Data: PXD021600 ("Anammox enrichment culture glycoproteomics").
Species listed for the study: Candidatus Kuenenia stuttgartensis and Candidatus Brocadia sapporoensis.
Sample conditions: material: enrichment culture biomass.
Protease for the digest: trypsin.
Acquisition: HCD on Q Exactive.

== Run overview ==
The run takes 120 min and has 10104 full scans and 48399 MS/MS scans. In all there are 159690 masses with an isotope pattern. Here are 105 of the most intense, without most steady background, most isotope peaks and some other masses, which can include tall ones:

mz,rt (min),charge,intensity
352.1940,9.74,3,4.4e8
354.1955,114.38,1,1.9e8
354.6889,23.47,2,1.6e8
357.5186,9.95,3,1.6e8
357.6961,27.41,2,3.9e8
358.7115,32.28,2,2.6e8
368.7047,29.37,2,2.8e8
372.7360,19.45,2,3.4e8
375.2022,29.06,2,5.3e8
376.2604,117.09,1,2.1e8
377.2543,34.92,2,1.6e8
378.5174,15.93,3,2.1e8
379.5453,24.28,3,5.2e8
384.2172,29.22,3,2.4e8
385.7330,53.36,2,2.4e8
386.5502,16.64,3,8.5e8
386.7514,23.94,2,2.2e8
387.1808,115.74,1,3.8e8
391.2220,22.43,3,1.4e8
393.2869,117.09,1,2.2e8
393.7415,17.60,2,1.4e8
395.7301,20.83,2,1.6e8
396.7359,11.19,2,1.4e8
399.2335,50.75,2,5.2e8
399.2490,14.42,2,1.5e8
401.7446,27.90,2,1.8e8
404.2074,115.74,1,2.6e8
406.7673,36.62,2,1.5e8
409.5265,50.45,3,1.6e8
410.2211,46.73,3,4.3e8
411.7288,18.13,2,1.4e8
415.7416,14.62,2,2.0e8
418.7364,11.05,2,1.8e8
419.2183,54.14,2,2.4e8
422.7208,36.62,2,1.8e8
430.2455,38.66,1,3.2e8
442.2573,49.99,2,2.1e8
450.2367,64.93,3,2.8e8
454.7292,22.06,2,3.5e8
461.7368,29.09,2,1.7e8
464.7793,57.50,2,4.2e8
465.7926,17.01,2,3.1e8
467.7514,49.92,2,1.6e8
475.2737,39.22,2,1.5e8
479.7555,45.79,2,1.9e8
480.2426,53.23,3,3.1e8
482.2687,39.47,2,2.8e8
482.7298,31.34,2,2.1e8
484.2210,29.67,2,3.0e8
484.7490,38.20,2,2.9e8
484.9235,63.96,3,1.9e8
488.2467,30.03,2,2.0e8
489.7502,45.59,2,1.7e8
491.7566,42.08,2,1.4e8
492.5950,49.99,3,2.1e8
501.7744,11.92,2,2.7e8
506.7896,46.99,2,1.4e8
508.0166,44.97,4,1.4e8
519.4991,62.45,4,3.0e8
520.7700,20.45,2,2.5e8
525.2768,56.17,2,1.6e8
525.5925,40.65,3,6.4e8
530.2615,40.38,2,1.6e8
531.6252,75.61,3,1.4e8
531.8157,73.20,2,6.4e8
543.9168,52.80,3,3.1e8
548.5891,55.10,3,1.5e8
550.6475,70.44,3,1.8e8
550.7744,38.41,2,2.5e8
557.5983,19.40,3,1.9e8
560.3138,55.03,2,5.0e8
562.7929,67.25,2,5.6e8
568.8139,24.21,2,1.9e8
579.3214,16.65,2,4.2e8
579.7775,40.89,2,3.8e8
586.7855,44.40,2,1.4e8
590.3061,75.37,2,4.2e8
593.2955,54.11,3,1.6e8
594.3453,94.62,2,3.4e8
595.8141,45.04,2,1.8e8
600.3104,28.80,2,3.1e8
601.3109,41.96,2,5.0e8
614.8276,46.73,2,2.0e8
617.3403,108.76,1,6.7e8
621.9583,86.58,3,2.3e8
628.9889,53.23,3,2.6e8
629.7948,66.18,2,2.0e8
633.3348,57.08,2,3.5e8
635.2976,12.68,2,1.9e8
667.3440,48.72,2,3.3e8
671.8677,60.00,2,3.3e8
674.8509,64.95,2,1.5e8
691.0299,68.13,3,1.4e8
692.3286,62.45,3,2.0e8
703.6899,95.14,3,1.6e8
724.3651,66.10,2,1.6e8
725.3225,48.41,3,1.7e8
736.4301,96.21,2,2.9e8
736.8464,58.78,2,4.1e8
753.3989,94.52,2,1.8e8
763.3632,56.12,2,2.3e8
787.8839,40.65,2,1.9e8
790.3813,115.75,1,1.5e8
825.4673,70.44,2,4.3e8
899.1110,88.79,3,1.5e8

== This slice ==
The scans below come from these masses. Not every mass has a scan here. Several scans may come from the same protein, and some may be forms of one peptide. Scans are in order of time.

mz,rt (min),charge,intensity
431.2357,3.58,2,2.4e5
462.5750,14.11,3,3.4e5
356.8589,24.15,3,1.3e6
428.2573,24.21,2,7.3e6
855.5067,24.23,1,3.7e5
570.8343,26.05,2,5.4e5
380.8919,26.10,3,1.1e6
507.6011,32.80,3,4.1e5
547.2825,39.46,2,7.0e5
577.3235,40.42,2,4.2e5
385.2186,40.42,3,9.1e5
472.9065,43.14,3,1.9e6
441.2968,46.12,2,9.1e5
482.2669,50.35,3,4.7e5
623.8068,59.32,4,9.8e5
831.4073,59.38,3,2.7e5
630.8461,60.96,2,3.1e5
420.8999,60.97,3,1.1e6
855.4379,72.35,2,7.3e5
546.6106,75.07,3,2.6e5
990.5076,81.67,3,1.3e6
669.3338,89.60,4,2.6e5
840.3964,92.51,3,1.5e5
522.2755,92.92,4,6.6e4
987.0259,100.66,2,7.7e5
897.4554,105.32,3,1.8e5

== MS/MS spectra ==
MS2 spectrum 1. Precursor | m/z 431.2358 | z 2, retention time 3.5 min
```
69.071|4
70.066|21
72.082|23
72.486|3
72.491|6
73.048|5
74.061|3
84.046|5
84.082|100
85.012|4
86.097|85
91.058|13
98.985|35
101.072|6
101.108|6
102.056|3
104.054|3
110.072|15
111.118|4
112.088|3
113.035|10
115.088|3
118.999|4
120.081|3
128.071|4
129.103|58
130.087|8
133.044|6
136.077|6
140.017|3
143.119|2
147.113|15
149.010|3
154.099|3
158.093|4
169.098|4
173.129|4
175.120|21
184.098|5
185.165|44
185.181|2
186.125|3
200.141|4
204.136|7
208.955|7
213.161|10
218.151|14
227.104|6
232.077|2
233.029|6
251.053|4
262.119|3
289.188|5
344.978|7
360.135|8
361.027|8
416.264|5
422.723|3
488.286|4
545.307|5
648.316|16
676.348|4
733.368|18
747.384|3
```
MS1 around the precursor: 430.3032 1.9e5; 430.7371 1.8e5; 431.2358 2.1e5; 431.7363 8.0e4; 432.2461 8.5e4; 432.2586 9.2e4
Candidate peptides:
  KGMEIQR | 99%
Source protein: DNA gyrase subunit B (gyrB_2, A0A2C9CG64, Kuenenia stuttgartiensis)
Assignments: y1 +R at 175.120, y3 +IQ at 416.264, y4 +E at 545.307, y5 +M at 676.348, y6 +G at 733.368, b2 +KG at 186.125, y1-NH3 at 158.093, b2-NH3 at 169.098, a1 at 101.108, p-NH3^2+ at 422.723, immonium E-H2O at 84.046, immonium K-NH3 at 84.082, immonium L/I at 86.097, immonium Q at 101.072, immonium E at 102.056, immonium M at 104.054, immonium R-NH3 at 112.088

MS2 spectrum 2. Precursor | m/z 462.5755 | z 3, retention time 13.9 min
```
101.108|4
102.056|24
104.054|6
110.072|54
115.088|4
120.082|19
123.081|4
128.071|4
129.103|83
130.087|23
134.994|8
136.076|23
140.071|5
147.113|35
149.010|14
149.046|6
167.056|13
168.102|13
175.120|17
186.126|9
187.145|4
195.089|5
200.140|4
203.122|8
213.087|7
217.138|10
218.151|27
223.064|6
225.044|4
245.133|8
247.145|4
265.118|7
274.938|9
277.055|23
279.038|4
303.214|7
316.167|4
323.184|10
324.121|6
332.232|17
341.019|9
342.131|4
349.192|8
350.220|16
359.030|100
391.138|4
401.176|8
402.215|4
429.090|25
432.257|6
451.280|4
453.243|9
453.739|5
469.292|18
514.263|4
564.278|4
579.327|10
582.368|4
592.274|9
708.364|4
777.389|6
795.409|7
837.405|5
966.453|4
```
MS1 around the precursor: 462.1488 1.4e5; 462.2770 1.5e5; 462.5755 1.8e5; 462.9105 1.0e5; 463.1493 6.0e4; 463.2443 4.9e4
Candidate peptides: none found

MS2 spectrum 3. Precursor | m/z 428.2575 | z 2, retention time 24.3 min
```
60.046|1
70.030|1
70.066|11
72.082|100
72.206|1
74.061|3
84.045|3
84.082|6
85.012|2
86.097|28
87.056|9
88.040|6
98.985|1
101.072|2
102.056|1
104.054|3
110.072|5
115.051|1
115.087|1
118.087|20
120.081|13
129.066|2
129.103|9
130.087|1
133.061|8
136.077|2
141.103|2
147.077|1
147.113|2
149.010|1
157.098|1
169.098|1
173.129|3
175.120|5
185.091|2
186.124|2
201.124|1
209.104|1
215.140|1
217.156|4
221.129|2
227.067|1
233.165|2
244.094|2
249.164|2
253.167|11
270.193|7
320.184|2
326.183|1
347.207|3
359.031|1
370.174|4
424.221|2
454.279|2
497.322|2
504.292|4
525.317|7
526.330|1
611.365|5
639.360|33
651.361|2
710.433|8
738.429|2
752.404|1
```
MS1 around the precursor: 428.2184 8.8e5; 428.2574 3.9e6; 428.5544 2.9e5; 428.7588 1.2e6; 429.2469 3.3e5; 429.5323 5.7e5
Candidate peptides:
  IRPSANVV | 95%
Source protein: Universal stress protein (KsCSTR_06950, Q1PZP3, Kuenenia stuttgartiensis)
Assignments: y1 +V at 118.087, y2 +V at 217.156, b2 +IR at 270.193, b4 +PS at 454.279, b5 +A at 525.317, b6 +N at 639.360, b6^2+ at 320.184, b7 +V at 738.429, b2-NH3 at 253.167, a5 at 497.322, a6 at 611.365, a7 at 710.433, internal PS-CO at 157.098, internal PS at 185.091, internal PSAN at 370.174, immonium S at 60.046, immonium P at 70.066, immonium V at 72.082, immonium L/I at 86.097, immonium N at 87.056

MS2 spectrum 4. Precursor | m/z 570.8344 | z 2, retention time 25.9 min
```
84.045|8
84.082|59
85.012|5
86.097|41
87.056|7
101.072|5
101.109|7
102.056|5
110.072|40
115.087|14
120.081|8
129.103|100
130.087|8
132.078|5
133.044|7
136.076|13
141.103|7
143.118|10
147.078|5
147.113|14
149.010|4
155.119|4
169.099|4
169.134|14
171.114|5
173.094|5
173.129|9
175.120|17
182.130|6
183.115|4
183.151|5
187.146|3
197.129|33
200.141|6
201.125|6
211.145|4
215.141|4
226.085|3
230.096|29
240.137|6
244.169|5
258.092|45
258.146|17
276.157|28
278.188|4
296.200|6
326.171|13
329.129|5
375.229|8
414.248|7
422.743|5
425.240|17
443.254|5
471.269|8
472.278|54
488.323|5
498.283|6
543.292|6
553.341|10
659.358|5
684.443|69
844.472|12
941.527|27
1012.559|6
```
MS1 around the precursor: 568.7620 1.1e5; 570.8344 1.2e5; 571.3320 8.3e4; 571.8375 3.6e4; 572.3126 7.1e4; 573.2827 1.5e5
Candidate peptides:
  KAPC(+57.02)PVLTVR | 99%
Source protein: Universal stress protein (KsCSTR_06950, Q1PZP3, Kuenenia stuttgartiensis)
Assignments: y1 +R at 175.120, y4 +LTV at 488.323, y6 +PV at 684.443, y7 +C(+57.02) at 844.472, y7^2+ at 422.743, y8 +P at 941.527, y8^2+ at 471.269, y9 +A at 1012.559, b2 +KA at 200.141, b2-H2O at 182.130, b2-NH3 at 183.115, b8-H2O^2+ at 425.240, a1 at 101.109, internal APC(+57.02) at 329.129, immonium K-NH3 at 84.082, immonium L/I at 86.097, immonium C(cam) at 133.044

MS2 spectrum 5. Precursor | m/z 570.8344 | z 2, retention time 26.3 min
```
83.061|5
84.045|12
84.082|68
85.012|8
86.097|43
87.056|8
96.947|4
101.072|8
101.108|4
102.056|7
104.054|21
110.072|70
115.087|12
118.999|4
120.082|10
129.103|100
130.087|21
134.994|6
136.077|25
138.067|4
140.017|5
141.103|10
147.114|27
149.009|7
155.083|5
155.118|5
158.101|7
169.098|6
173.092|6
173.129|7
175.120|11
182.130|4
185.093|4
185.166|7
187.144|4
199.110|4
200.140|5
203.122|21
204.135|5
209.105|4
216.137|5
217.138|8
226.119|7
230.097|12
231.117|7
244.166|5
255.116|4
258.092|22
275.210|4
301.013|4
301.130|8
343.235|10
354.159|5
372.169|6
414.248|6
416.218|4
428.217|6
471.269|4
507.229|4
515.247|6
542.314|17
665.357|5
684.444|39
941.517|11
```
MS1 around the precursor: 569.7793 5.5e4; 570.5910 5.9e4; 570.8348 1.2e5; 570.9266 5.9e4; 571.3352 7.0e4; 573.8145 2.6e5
Same precursor as scan 4 and at about the same time. Recurring here: that scan's b2, y1, y6, y8 and y8^2+.
Candidate peptides:
  KAPC(+57.02)PVLTVR | 85%
Source protein: Universal stress protein (KsCSTR_06950, Q1PZP3, Kuenenia stuttgartiensis)
Assignments: y1 +R at 175.120, y6 at 684.444, y8 +PC(+57.02) at 941.517, y8^2+ at 471.269, b2 +KA at 200.140, b2-H2O at 182.130, a1 at 101.108, immonium K-NH3 at 84.082, immonium L/I at 86.097

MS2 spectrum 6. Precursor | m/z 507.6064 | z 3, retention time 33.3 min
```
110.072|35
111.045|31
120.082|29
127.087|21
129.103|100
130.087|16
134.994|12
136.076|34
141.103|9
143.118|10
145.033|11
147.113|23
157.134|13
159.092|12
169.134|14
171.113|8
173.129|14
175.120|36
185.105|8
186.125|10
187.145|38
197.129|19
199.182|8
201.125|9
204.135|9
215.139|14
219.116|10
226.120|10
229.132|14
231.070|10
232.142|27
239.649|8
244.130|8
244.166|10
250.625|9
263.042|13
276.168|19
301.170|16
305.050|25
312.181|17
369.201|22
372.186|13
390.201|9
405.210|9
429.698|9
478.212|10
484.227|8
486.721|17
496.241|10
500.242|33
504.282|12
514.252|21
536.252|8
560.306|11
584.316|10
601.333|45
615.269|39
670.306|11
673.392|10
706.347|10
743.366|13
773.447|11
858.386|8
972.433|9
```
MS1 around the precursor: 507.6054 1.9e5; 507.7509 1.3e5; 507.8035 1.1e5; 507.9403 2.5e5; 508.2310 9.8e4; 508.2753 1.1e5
Candidate peptides:
  YEKGEVITPVETR | 99%
Source protein: DNA gyrase subunit B (gyrB_2, A0A2C9CG64, Kuenenia stuttgartiensis)
Assignments: y1 +R at 175.120, y2 +T at 276.168, y3 +E at 405.210, y4 +V at 504.282, y5 +P at 601.333, y5^2+ at 301.170, b6 at 706.347, y4-NH3^2+ at 244.130, immonium Y at 136.076

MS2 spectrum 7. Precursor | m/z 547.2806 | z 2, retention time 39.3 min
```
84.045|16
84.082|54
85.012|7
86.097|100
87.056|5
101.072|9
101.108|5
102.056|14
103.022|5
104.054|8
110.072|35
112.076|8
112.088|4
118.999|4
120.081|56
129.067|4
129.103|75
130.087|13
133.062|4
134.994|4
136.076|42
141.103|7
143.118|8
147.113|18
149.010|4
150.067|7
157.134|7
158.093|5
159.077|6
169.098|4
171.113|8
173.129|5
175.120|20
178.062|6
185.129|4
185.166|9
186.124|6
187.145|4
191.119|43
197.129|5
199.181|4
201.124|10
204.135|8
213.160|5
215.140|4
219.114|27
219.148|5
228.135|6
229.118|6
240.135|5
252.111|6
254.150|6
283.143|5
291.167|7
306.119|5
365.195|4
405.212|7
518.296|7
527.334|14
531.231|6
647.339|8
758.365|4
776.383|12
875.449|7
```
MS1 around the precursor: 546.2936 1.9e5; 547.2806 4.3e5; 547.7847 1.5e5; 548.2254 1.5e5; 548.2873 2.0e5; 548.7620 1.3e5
Candidate peptides:
  AFVEELNSGK | 99%
Source protein: DNA gyrase subunit B (gyrB_2, A0A2C9CG64, Kuenenia stuttgartiensis)
Assignments: y1 +K at 147.113, y2 +G at 204.135, y3 +S at 291.167, y4 +N at 405.212, y5 +L at 518.296, y6 +E at 647.339, y7 +E at 776.383, y8 +V at 875.449, b2 +AF at 219.114, y1-H2O at 129.103, y1-NH3 at 130.087, y2-H2O at 186.124, y7-H2O at 758.365, a2 at 191.119, immonium E-H2O at 84.045, immonium K-NH3 at 84.082, immonium L/I at 86.097, immonium N at 87.056, immonium K at 101.108, immonium E at 102.056, immonium F at 120.081

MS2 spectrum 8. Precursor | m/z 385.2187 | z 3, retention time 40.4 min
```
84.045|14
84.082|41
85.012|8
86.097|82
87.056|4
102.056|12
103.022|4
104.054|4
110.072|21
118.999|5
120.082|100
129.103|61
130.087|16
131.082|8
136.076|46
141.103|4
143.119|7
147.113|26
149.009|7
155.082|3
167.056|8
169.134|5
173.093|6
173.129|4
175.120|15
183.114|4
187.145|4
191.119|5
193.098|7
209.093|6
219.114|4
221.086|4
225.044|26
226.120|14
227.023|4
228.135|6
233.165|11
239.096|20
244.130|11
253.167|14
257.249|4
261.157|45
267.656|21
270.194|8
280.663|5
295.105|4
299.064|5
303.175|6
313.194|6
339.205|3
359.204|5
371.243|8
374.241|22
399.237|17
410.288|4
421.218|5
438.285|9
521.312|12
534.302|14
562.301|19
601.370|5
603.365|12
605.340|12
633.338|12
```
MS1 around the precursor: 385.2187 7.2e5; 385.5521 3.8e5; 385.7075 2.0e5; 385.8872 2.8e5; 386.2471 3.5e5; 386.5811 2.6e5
Candidate peptides:
  LREYAFLNK | 99%
Source protein: DNA gyrase subunit B (gyrB_2, A0A2C9CG64, Kuenenia stuttgartiensis)
Assignments: y1 +K at 147.113, y2 +N at 261.157, y2^2+ at 131.082, y3 +L at 374.241, y4 +F at 521.312, b2 +LR at 270.194, b3 +E at 399.237, b4 +Y at 562.301, b5 +A at 633.338, y1-H2O at 129.103, y1-NH3 at 130.087, y2-NH3 at 244.130, b2-NH3 at 253.167, b3-H2O^2+ at 191.119, a3 at 371.243, a4 at 534.302, a5 at 605.340, internal AF at 219.114, internal LN at 228.135, immonium E-H2O at 84.045, immonium K-NH3 at 84.082, immonium L/I at 86.097, immonium N at 87.056, immonium E at 102.056, immonium F at 120.082, immonium Y at 136.076

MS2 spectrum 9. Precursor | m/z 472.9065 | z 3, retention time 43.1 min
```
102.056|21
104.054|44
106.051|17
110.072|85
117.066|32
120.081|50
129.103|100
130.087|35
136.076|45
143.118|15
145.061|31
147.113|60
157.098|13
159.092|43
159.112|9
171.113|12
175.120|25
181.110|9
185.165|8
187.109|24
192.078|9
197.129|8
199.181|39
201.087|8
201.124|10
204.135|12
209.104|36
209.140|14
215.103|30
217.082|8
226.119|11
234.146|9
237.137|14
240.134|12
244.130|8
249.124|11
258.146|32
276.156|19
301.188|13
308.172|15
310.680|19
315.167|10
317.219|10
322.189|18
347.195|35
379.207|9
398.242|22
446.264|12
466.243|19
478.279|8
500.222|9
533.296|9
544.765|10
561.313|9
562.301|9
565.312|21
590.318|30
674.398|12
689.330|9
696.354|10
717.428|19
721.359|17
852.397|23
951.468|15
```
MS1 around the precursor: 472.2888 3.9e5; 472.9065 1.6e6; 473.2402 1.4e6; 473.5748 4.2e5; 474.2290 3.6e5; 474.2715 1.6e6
Candidate peptides:
  SGLAHVMMGSVAEK | 99%
Source protein: Universal stress protein (KsCSTR_06950, Q1PZP3, Kuenenia stuttgartiensis)
Assignments: y1 +K at 147.113, y2 +E at 276.156, y3 +A at 347.195, y4 +V at 446.264, y5 +S at 533.296, y6 +G at 590.318, y7 +M at 721.359, y8 +M at 852.397, y9 +V at 951.468, y10^2+ +H at 544.765, b2 +SG at 145.061, b3 +L at 258.146, b5 +AH at 466.243, b6 +V at 565.312, b7 +M at 696.354, y1-H2O at 129.103, y1-NH3 at 130.087, b3-H2O at 240.134, a2 at 117.066, internal GL-CO at 143.118, internal SV-CO at 159.112, internal GL at 171.113, internal AH-CO at 181.110, internal SV at 187.109, internal AE at 201.087, internal AH at 209.104, internal HV-CO at 209.140, internal GSV-H2O at 226.119, internal HV at 237.137, internal GSV at 244.130, internal AHV at 308.172, internal GSVA at 315.167, internal LAH at 322.189, immonium E at 102.056, immonium M at 104.054, immonium H at 110.072

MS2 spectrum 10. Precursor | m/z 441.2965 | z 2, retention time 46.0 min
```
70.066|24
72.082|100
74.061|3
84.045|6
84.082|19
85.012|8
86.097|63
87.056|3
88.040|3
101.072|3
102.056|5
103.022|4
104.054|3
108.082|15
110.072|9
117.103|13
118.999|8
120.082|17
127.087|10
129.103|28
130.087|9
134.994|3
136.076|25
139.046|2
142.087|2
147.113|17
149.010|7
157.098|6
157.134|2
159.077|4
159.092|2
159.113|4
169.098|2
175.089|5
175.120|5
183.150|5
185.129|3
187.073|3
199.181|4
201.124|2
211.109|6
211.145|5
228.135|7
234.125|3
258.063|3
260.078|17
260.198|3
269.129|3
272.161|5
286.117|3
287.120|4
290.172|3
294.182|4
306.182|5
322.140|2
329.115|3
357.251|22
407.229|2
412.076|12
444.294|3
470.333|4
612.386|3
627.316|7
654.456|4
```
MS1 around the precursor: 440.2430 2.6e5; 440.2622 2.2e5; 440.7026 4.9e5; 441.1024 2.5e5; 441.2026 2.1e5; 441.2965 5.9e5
Candidate peptides:
  VQAILPLK | 95%
Source protein: DNA gyrase subunit B (gyrB_2, A0A2C9CG64, Kuenenia stuttgartiensis)
Assignments: y1 +K at 147.113, y2 +L at 260.198, y3 +P at 357.251, y4 +L at 470.333, y6 +AI at 654.456, b2 +VQ at 228.135, y1-H2O at 129.103, y1-NH3 at 130.087, b2-NH3 at 211.109, internal AI-CO at 157.134, internal LP-CO at 183.150, internal AI at 185.129, internal LP at 211.145, immonium P at 70.066, immonium V at 72.082, immonium Q-NH3 at 84.045, immonium K-NH3 at 84.082, immonium L/I at 86.097, immonium Q at 101.072

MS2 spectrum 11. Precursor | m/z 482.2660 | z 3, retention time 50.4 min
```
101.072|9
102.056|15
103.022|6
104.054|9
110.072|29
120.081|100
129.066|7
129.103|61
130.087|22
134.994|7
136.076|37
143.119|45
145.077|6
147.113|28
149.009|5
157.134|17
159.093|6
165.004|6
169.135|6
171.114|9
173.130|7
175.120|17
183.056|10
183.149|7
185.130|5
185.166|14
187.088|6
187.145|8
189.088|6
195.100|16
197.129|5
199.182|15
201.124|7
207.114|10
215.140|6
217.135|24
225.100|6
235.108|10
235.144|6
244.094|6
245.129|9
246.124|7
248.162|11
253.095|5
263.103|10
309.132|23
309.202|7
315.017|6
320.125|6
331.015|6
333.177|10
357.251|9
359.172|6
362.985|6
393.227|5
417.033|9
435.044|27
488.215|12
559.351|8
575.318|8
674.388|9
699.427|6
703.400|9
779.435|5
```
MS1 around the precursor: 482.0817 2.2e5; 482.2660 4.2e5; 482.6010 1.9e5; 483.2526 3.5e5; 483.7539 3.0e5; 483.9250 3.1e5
Candidate peptides:
  GIPFNEIVNKGEK | 80%
Source protein: Universal stress protein (KsCSTR_06950, Q1PZP3, Kuenenia stuttgartiensis), if the peptide is right
Assignments: y1 +K at 147.113, y3 +GE at 333.177, y5 +NK at 575.318, y6 +V at 674.388, b2 +GI at 171.114, y1-H2O at 129.103, y1-NH3 at 130.087, a2 at 143.119, internal PFN at 359.172, internal PFNE at 488.215, immonium E at 102.056, immonium F at 120.081

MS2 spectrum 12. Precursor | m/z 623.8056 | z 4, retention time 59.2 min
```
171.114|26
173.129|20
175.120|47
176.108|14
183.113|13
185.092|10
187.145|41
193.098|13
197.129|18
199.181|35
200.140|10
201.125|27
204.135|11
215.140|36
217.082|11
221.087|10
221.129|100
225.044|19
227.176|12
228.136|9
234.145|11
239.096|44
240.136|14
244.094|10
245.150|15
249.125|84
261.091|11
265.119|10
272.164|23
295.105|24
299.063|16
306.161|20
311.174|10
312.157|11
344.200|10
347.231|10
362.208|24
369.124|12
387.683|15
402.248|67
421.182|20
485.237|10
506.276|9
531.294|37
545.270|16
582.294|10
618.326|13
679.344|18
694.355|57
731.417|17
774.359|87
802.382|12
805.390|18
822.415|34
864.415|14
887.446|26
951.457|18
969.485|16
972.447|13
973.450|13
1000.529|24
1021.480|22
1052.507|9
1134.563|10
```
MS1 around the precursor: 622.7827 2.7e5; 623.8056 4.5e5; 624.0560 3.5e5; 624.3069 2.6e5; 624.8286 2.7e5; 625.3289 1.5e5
Candidate peptides:
  ITFTDEKTDKNETFQYEGGIR | 90%
Source protein: DNA gyrase subunit B (gyrB_2, A0A2C9CG64, Kuenenia stuttgartiensis)
Assignments: y1 +R at 175.120, y4 +GGI at 402.248, y5 +E at 531.294, y6 +Y at 694.355, y7 +Q at 822.415, y8 +F at 969.485, b2 +IT at 215.140, b3 +F at 362.208, y7-NH3 at 805.390, b2-H2O at 197.129, b3-H2O at 344.200, a2 at 187.145, internal GGI at 228.136, internal EGG at 244.094

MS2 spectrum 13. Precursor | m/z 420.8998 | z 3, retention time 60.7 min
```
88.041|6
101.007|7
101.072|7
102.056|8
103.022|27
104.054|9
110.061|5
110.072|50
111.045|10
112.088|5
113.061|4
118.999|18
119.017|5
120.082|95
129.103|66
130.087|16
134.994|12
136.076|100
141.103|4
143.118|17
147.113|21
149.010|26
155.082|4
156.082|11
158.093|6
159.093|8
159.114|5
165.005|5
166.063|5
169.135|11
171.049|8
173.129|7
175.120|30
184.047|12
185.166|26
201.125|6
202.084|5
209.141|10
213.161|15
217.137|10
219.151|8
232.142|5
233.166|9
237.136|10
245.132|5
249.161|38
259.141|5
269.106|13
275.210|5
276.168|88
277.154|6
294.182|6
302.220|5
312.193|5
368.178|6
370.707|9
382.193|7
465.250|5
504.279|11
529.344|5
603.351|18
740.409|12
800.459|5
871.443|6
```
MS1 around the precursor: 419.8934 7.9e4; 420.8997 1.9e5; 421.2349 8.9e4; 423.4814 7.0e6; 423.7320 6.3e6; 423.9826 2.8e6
Candidate peptides:
  LYIMHVIDTR | 99%
Source protein: Universal stress protein (KsCSTR_06950, Q1PZP3, Kuenenia stuttgartiensis)
Assignments: y1 +R at 175.120, y2 +T at 276.168, y4 +ID at 504.279, y5 +V at 603.351, y6 +H at 740.409, y6^2+ at 370.707, y7 +M at 871.443, b2 +LY at 277.154, y1-NH3 at 158.093, a2 at 249.161, internal MHV at 368.178, internal IMH at 382.193, internal HVID at 465.250, immonium D at 88.041, immonium M at 104.054, immonium H at 110.072, immonium R-NH3 at 112.088, immonium Y at 136.076

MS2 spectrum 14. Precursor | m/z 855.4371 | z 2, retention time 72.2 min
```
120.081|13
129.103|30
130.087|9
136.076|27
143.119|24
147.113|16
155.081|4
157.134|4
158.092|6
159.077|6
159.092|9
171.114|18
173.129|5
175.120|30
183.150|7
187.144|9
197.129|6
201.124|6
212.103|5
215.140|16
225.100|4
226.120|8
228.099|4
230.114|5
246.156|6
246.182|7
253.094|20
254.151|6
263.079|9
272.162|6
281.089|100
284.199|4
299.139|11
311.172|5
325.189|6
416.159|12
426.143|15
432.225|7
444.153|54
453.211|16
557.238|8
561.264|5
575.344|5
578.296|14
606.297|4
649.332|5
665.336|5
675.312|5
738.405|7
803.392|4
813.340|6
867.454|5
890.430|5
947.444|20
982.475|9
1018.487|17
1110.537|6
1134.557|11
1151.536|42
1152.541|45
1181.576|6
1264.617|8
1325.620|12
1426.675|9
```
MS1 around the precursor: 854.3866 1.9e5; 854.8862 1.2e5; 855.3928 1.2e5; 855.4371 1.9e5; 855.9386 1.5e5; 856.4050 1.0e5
Candidate peptides:
  GIITGSAQDEYSEIVK | 99%
Source protein: Two component regulator three Y domain-containing protein (KSMBR1_1347, A0A2C9CGH8, Kuenenia stuttgartiensis)
Assignments: y1 +K at 147.113, y2 +V at 246.182, y5 +SEI at 575.344, y6 +Y at 738.405, y7 +E at 867.454, y8 +D at 982.475, y9 +Q at 1110.537, y10 +A at 1181.576, y12 +GS at 1325.620, y13 +T at 1426.675, b2 +GI at 171.114, b3 +I at 284.199, y1-H2O at 129.103, y1-NH3 at 130.087, a2 at 143.119, internal ITG-H2O at 254.151, internal ITG at 272.162, immonium Y at 136.076

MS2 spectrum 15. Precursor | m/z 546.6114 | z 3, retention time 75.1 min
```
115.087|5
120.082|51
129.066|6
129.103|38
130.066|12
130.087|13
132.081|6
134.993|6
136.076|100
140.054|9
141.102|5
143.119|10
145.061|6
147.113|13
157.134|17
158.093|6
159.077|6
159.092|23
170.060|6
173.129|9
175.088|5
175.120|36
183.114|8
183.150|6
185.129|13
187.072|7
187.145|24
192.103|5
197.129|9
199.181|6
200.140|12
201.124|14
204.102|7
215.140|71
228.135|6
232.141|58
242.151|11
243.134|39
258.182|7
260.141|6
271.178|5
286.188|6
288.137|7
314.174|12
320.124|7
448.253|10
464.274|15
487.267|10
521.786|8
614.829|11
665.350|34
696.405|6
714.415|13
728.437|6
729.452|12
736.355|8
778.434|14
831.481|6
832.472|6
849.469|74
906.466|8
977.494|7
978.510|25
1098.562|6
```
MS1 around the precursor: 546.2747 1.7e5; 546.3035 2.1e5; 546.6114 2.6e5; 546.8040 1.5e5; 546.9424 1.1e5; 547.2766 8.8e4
Candidate peptides:
  GSYTWDTLRLPDGR picked at isotope +1 | 99%
Source protein: Two component regulator three Y domain-containing protein (KSMBR1_1347, A0A2C9CGH8, Kuenenia stuttgartiensis)
Assignments: y1 +R at 175.120, y2 +G at 232.141, y8^2+ at 464.274, y9^2+ +D at 521.786, y10^2+ +W at 614.829, y11^2+ +T at 665.350, b2 +GS at 145.061, y1-NH3 at 158.093, immonium Y at 136.076, immonium W at 159.092

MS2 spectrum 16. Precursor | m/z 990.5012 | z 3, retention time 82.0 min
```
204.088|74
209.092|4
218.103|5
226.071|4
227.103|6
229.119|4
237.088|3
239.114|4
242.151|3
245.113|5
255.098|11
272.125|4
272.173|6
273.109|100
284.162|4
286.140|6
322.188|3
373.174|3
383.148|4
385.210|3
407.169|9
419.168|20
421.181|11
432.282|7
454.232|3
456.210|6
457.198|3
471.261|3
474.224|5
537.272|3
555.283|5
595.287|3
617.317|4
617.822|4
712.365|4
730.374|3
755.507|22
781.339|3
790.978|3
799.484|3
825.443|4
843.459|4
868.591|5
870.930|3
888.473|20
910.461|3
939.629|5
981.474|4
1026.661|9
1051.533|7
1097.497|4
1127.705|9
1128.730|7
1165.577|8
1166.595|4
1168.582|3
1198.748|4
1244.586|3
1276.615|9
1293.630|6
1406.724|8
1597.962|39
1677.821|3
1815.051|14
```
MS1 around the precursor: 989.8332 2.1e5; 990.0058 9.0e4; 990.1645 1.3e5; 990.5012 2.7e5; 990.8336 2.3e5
Candidate peptides: no confident match
A peptide near this m/z would explain some peaks: TSIGDVIQNYPETESVVK, 2+, precursor 990.01. Ions: y4 at 432.282, y8 at 888.473, y9 at 1051.533, y10 at 1165.577, y11 at 1293.630, y12 at 1406.724

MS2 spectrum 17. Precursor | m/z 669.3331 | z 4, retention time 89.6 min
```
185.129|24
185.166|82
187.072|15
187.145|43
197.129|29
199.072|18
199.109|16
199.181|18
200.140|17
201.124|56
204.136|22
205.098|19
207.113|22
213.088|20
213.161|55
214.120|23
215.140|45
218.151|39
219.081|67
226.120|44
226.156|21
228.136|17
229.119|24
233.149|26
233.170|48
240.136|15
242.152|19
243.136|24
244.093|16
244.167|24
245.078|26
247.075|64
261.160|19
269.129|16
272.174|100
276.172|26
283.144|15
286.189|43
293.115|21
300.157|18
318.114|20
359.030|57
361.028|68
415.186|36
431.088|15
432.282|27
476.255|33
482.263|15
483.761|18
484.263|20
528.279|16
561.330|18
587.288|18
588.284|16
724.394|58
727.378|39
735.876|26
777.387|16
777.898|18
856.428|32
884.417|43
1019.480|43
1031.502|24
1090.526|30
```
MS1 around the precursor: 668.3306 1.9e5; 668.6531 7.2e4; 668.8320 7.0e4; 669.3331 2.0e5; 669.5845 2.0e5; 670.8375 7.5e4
Candidate peptides:
  IVFKPDHEIFEDTAFC(+57.02)YETIAK picked at isotope +1 | 90%
Source protein: DNA gyrase subunit B (gyrB_2, A0A2C9CG64, Kuenenia stuttgartiensis)
Assignments: y2 +AK at 218.151, y4 +TI at 432.282, y5 +E at 561.330, y6 +Y at 724.394, y7 +C(+57.02) at 884.417, y8 +F at 1031.502, b2 +IV at 213.161, b8^2+ at 483.761, b12^2+ at 735.876, y2-H2O at 200.140, y2-NH3 at 201.124, b13-H2O^2+ at 777.387, b13-NH3^2+ at 777.898, a2 at 185.166, b8^2+ isotope at 484.263

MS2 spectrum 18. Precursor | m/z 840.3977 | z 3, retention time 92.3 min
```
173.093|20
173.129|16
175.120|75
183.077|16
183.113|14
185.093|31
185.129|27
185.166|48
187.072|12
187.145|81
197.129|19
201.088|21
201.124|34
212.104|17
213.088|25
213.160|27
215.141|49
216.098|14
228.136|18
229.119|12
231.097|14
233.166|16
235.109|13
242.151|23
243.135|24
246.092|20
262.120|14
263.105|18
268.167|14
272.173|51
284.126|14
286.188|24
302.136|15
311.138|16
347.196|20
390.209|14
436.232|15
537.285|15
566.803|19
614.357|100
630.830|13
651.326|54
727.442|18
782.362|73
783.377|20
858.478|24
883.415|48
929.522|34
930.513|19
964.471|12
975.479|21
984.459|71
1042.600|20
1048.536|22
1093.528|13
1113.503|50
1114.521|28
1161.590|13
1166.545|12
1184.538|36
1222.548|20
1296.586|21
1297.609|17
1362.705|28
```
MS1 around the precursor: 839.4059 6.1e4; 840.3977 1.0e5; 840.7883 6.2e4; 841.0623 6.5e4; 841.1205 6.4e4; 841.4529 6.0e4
Candidate peptides:
  YKGLGEMNAEELAETTMNFNTR | 99%
Source protein: DNA gyrase subunit B (gyrB_2, A0A2C9CG64, Kuenenia stuttgartiensis)
Assignments: y1 +R at 175.120, y3 +NT at 390.209, y4 +F at 537.285, y5 +N at 651.326, y6 +M at 782.362, y7 +T at 883.415, y8 +T at 984.459, y9 +E at 1113.503, y10 +A at 1184.538, y11 +L at 1297.609, y20^2+ at 1114.521, b9 at 964.471, b11 +EE at 1222.548, y10-H2O at 1166.545, internal GLG at 228.136, internal AET-H2O at 284.126, internal AET at 302.136

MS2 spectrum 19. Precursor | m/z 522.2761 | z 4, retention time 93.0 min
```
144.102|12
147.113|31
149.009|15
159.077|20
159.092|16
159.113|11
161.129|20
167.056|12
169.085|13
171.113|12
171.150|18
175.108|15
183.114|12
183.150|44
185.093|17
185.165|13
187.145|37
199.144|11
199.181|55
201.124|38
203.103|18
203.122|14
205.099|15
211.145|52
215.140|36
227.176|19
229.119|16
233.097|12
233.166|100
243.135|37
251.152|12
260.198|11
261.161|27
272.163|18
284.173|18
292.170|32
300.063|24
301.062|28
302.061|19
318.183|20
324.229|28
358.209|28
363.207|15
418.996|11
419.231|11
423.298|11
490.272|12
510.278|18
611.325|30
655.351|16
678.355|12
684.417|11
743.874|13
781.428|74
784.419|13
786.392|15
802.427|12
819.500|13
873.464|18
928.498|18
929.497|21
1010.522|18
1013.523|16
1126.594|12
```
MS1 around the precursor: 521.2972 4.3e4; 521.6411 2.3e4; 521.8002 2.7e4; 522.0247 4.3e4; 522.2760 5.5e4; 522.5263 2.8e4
Candidate peptides:
  SALEVVMTMLHAGGKFEHK picked at isotope +1 | 90%
Source protein: DNA gyrase subunit B (gyrB_2, A0A2C9CG64, Kuenenia stuttgartiensis)
Assignments: y1 +K at 147.113, y2 +H at 284.173, y7 at 802.427, y8 +A at 873.464, y9 +H at 1010.522, y12^2+ +TML at 678.355, y13^2+ +M at 743.874, b2 +SA at 159.077, b3 +L at 272.163, y7-H2O at 784.419

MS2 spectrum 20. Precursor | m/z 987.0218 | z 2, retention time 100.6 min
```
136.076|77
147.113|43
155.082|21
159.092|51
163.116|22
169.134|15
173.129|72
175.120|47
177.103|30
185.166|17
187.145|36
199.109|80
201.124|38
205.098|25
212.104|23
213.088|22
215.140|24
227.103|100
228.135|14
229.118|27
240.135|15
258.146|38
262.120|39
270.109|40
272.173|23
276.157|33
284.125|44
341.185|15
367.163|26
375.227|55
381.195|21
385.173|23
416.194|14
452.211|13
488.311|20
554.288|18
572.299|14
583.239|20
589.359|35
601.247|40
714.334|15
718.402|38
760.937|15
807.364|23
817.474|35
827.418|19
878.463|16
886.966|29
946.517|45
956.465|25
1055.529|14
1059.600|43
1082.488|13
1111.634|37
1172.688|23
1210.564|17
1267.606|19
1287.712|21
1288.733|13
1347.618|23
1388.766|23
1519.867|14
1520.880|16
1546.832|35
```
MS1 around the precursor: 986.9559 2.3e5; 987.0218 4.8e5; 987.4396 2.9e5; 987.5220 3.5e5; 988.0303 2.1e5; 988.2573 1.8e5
Candidate peptides:
  SLPEGTTDLLEVETIVEK | 99%
Source protein: Universal stress protein (KsCSTR_06950, Q1PZP3, Kuenenia stuttgartiensis)
Assignments: y1 +K at 147.113, y2 +E at 276.157, y3 +V at 375.227, y4 +I at 488.311, y5 +T at 589.359, y6 +E at 718.402, y7 +V at 817.474, y8 +E at 946.517, y9 +L at 1059.600, y10 +L at 1172.688, y11 +D at 1287.712, y12 +T at 1388.766, y14 +GT at 1546.832, y16^2+ +PE at 886.966, b2 +SL at 201.124, y2-H2O at 258.146, a2 at 173.129, internal PEG at 284.125, internal PEGT at 385.173, internal PEGTTD at 601.247

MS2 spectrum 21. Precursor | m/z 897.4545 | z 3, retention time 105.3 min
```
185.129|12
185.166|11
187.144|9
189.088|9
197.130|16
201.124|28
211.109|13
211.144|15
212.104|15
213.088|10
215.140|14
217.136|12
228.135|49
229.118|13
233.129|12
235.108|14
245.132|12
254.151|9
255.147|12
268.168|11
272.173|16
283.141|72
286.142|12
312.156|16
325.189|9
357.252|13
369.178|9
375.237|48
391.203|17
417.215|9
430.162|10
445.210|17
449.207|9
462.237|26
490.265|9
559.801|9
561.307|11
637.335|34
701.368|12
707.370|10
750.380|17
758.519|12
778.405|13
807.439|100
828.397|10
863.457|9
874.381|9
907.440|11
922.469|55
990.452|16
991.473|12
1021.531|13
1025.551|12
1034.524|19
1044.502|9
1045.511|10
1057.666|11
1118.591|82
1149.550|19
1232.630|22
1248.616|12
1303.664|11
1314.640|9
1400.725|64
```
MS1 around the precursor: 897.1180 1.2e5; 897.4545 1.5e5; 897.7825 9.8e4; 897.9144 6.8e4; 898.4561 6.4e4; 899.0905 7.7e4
Candidate peptides:
  VQYAVDGQEWLPANPVDGIFDSLR picked at isotope +1 | 99%
Source protein: Two component regulator three Y domain-containing protein (KSMBR1_1347, A0A2C9CGH8, Kuenenia stuttgartiensis)
Assignments: y3 +SLR at 375.237, y4 +D at 490.265, y5 +F at 637.335, y7 +GI at 807.439, y8 +D at 922.469, y9 +V at 1021.531, y10 +P at 1118.591, y10^2+ at 559.801, y11 +N at 1232.630, y12 +A at 1303.664, y13 +P at 1400.725, b2 +VQ at 228.135, b3 +Y at 391.203, b4 +A at 462.237, b5 +V at 561.307, b9 at 990.452, b2-NH3 at 211.109, b4-NH3 at 445.210, internal PV at 197.130, internal SL at 201.124, internal LP at 211.144, internal NP at 212.104, internal YA at 235.108, internal PAN at 283.141, internal AVD at 286.142, internal PVD at 312.156, internal PVDG at 369.178, internal DGQE at 430.162, internal YAVD at 449.207

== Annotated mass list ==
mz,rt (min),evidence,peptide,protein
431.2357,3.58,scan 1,KGMEIQR,DNA gyrase subunit B (A0A2C9CG64)
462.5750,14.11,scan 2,no label,-
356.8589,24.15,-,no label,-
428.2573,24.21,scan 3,IRPSANVV,Universal stress protein (Q1PZP3)
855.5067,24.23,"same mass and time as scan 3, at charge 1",IRPSANVV,Universal stress protein (Q1PZP3)
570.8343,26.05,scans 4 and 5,KAPC(+57.02)PVLTVR,Universal stress protein (Q1PZP3)
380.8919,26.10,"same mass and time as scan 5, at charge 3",KAPC(+57.02)PVLTVR,Universal stress protein (Q1PZP3)
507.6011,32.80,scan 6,YEKGEVITPVETR,DNA gyrase subunit B (A0A2C9CG64)
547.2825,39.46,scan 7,AFVEELNSGK,DNA gyrase subunit B (A0A2C9CG64)
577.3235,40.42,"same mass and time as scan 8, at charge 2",LREYAFLNK,DNA gyrase subunit B (A0A2C9CG64)
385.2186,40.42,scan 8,LREYAFLNK,DNA gyrase subunit B (A0A2C9CG64)
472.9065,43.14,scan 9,SGLAHVMMGSVAEK,Universal stress protein (Q1PZP3)
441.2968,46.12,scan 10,VQAILPLK,DNA gyrase subunit B (A0A2C9CG64)
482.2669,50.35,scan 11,GIPFNEIVNKGEK (uncertain),"Universal stress protein (Q1PZP3), if the peptide is right"
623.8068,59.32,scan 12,ITFTDEKTDKNETFQYEGGIR,DNA gyrase subunit B (A0A2C9CG64)
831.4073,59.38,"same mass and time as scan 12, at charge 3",ITFTDEKTDKNETFQYEGGIR,DNA gyrase subunit B (A0A2C9CG64)
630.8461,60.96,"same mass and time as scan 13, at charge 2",LYIMHVIDTR,Universal stress protein (Q1PZP3)
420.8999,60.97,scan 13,LYIMHVIDTR,Universal stress protein (Q1PZP3)
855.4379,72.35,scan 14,GIITGSAQDEYSEIVK,Two component regulator three Y domain-containing protein (A0A2C9CGH8)
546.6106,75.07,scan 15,GSYTWDTLRLPDGR picked at isotope +1,Two component regulator three Y domain-containing protein (A0A2C9CGH8)
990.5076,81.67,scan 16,no label,-
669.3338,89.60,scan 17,IVFKPDHEIFEDTAFC(+57.02)YETIAK picked at isotope +1,DNA gyrase subunit B (A0A2C9CG64)
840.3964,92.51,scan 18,YKGLGEMNAEELAETTMNFNTR,DNA gyrase subunit B (A0A2C9CG64)
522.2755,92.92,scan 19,SALEVVMTMLHAGGKFEHK picked at isotope +1,DNA gyrase subunit B (A0A2C9CG64)
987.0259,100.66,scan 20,SLPEGTTDLLEVETIVEK,Universal stress protein (Q1PZP3)
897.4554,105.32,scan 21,VQYAVDGQEWLPANPVDGIFDSLR picked at isotope +1,Two component regulator three Y domain-containing protein (A0A2C9CGH8)

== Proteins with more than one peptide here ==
- Scans 1, 6, 7, 8, 10, 12, 17, 18 and 19: 9 peptides of DNA gyrase subunit B (gyrB_2, A0A2C9CG64, Kuenenia stuttgartiensis). These scans cover residues 99-117, 155-167, 177-198, 200-208, 212-242, 448-455 and 748-776 of its 820 residues.
- Scans 3, 4, 5, 9, 13 and 20: 5 peptides of Universal stress protein (KsCSTR_06950, Q1PZP3, Kuenenia stuttgartiensis). These scans cover residues 35-44, 73-90, 117-130 and 134-151 of its 151 residues. Scan 11 may belong here too.
- Scans 14, 15 and 21: 3 peptides of Two component regulator three Y domain-containing protein (KSMBR1_1347, A0A2C9CGH8, Kuenenia stuttgartiensis). These scans cover residues 620-633 and 685-724 of its 762 residues.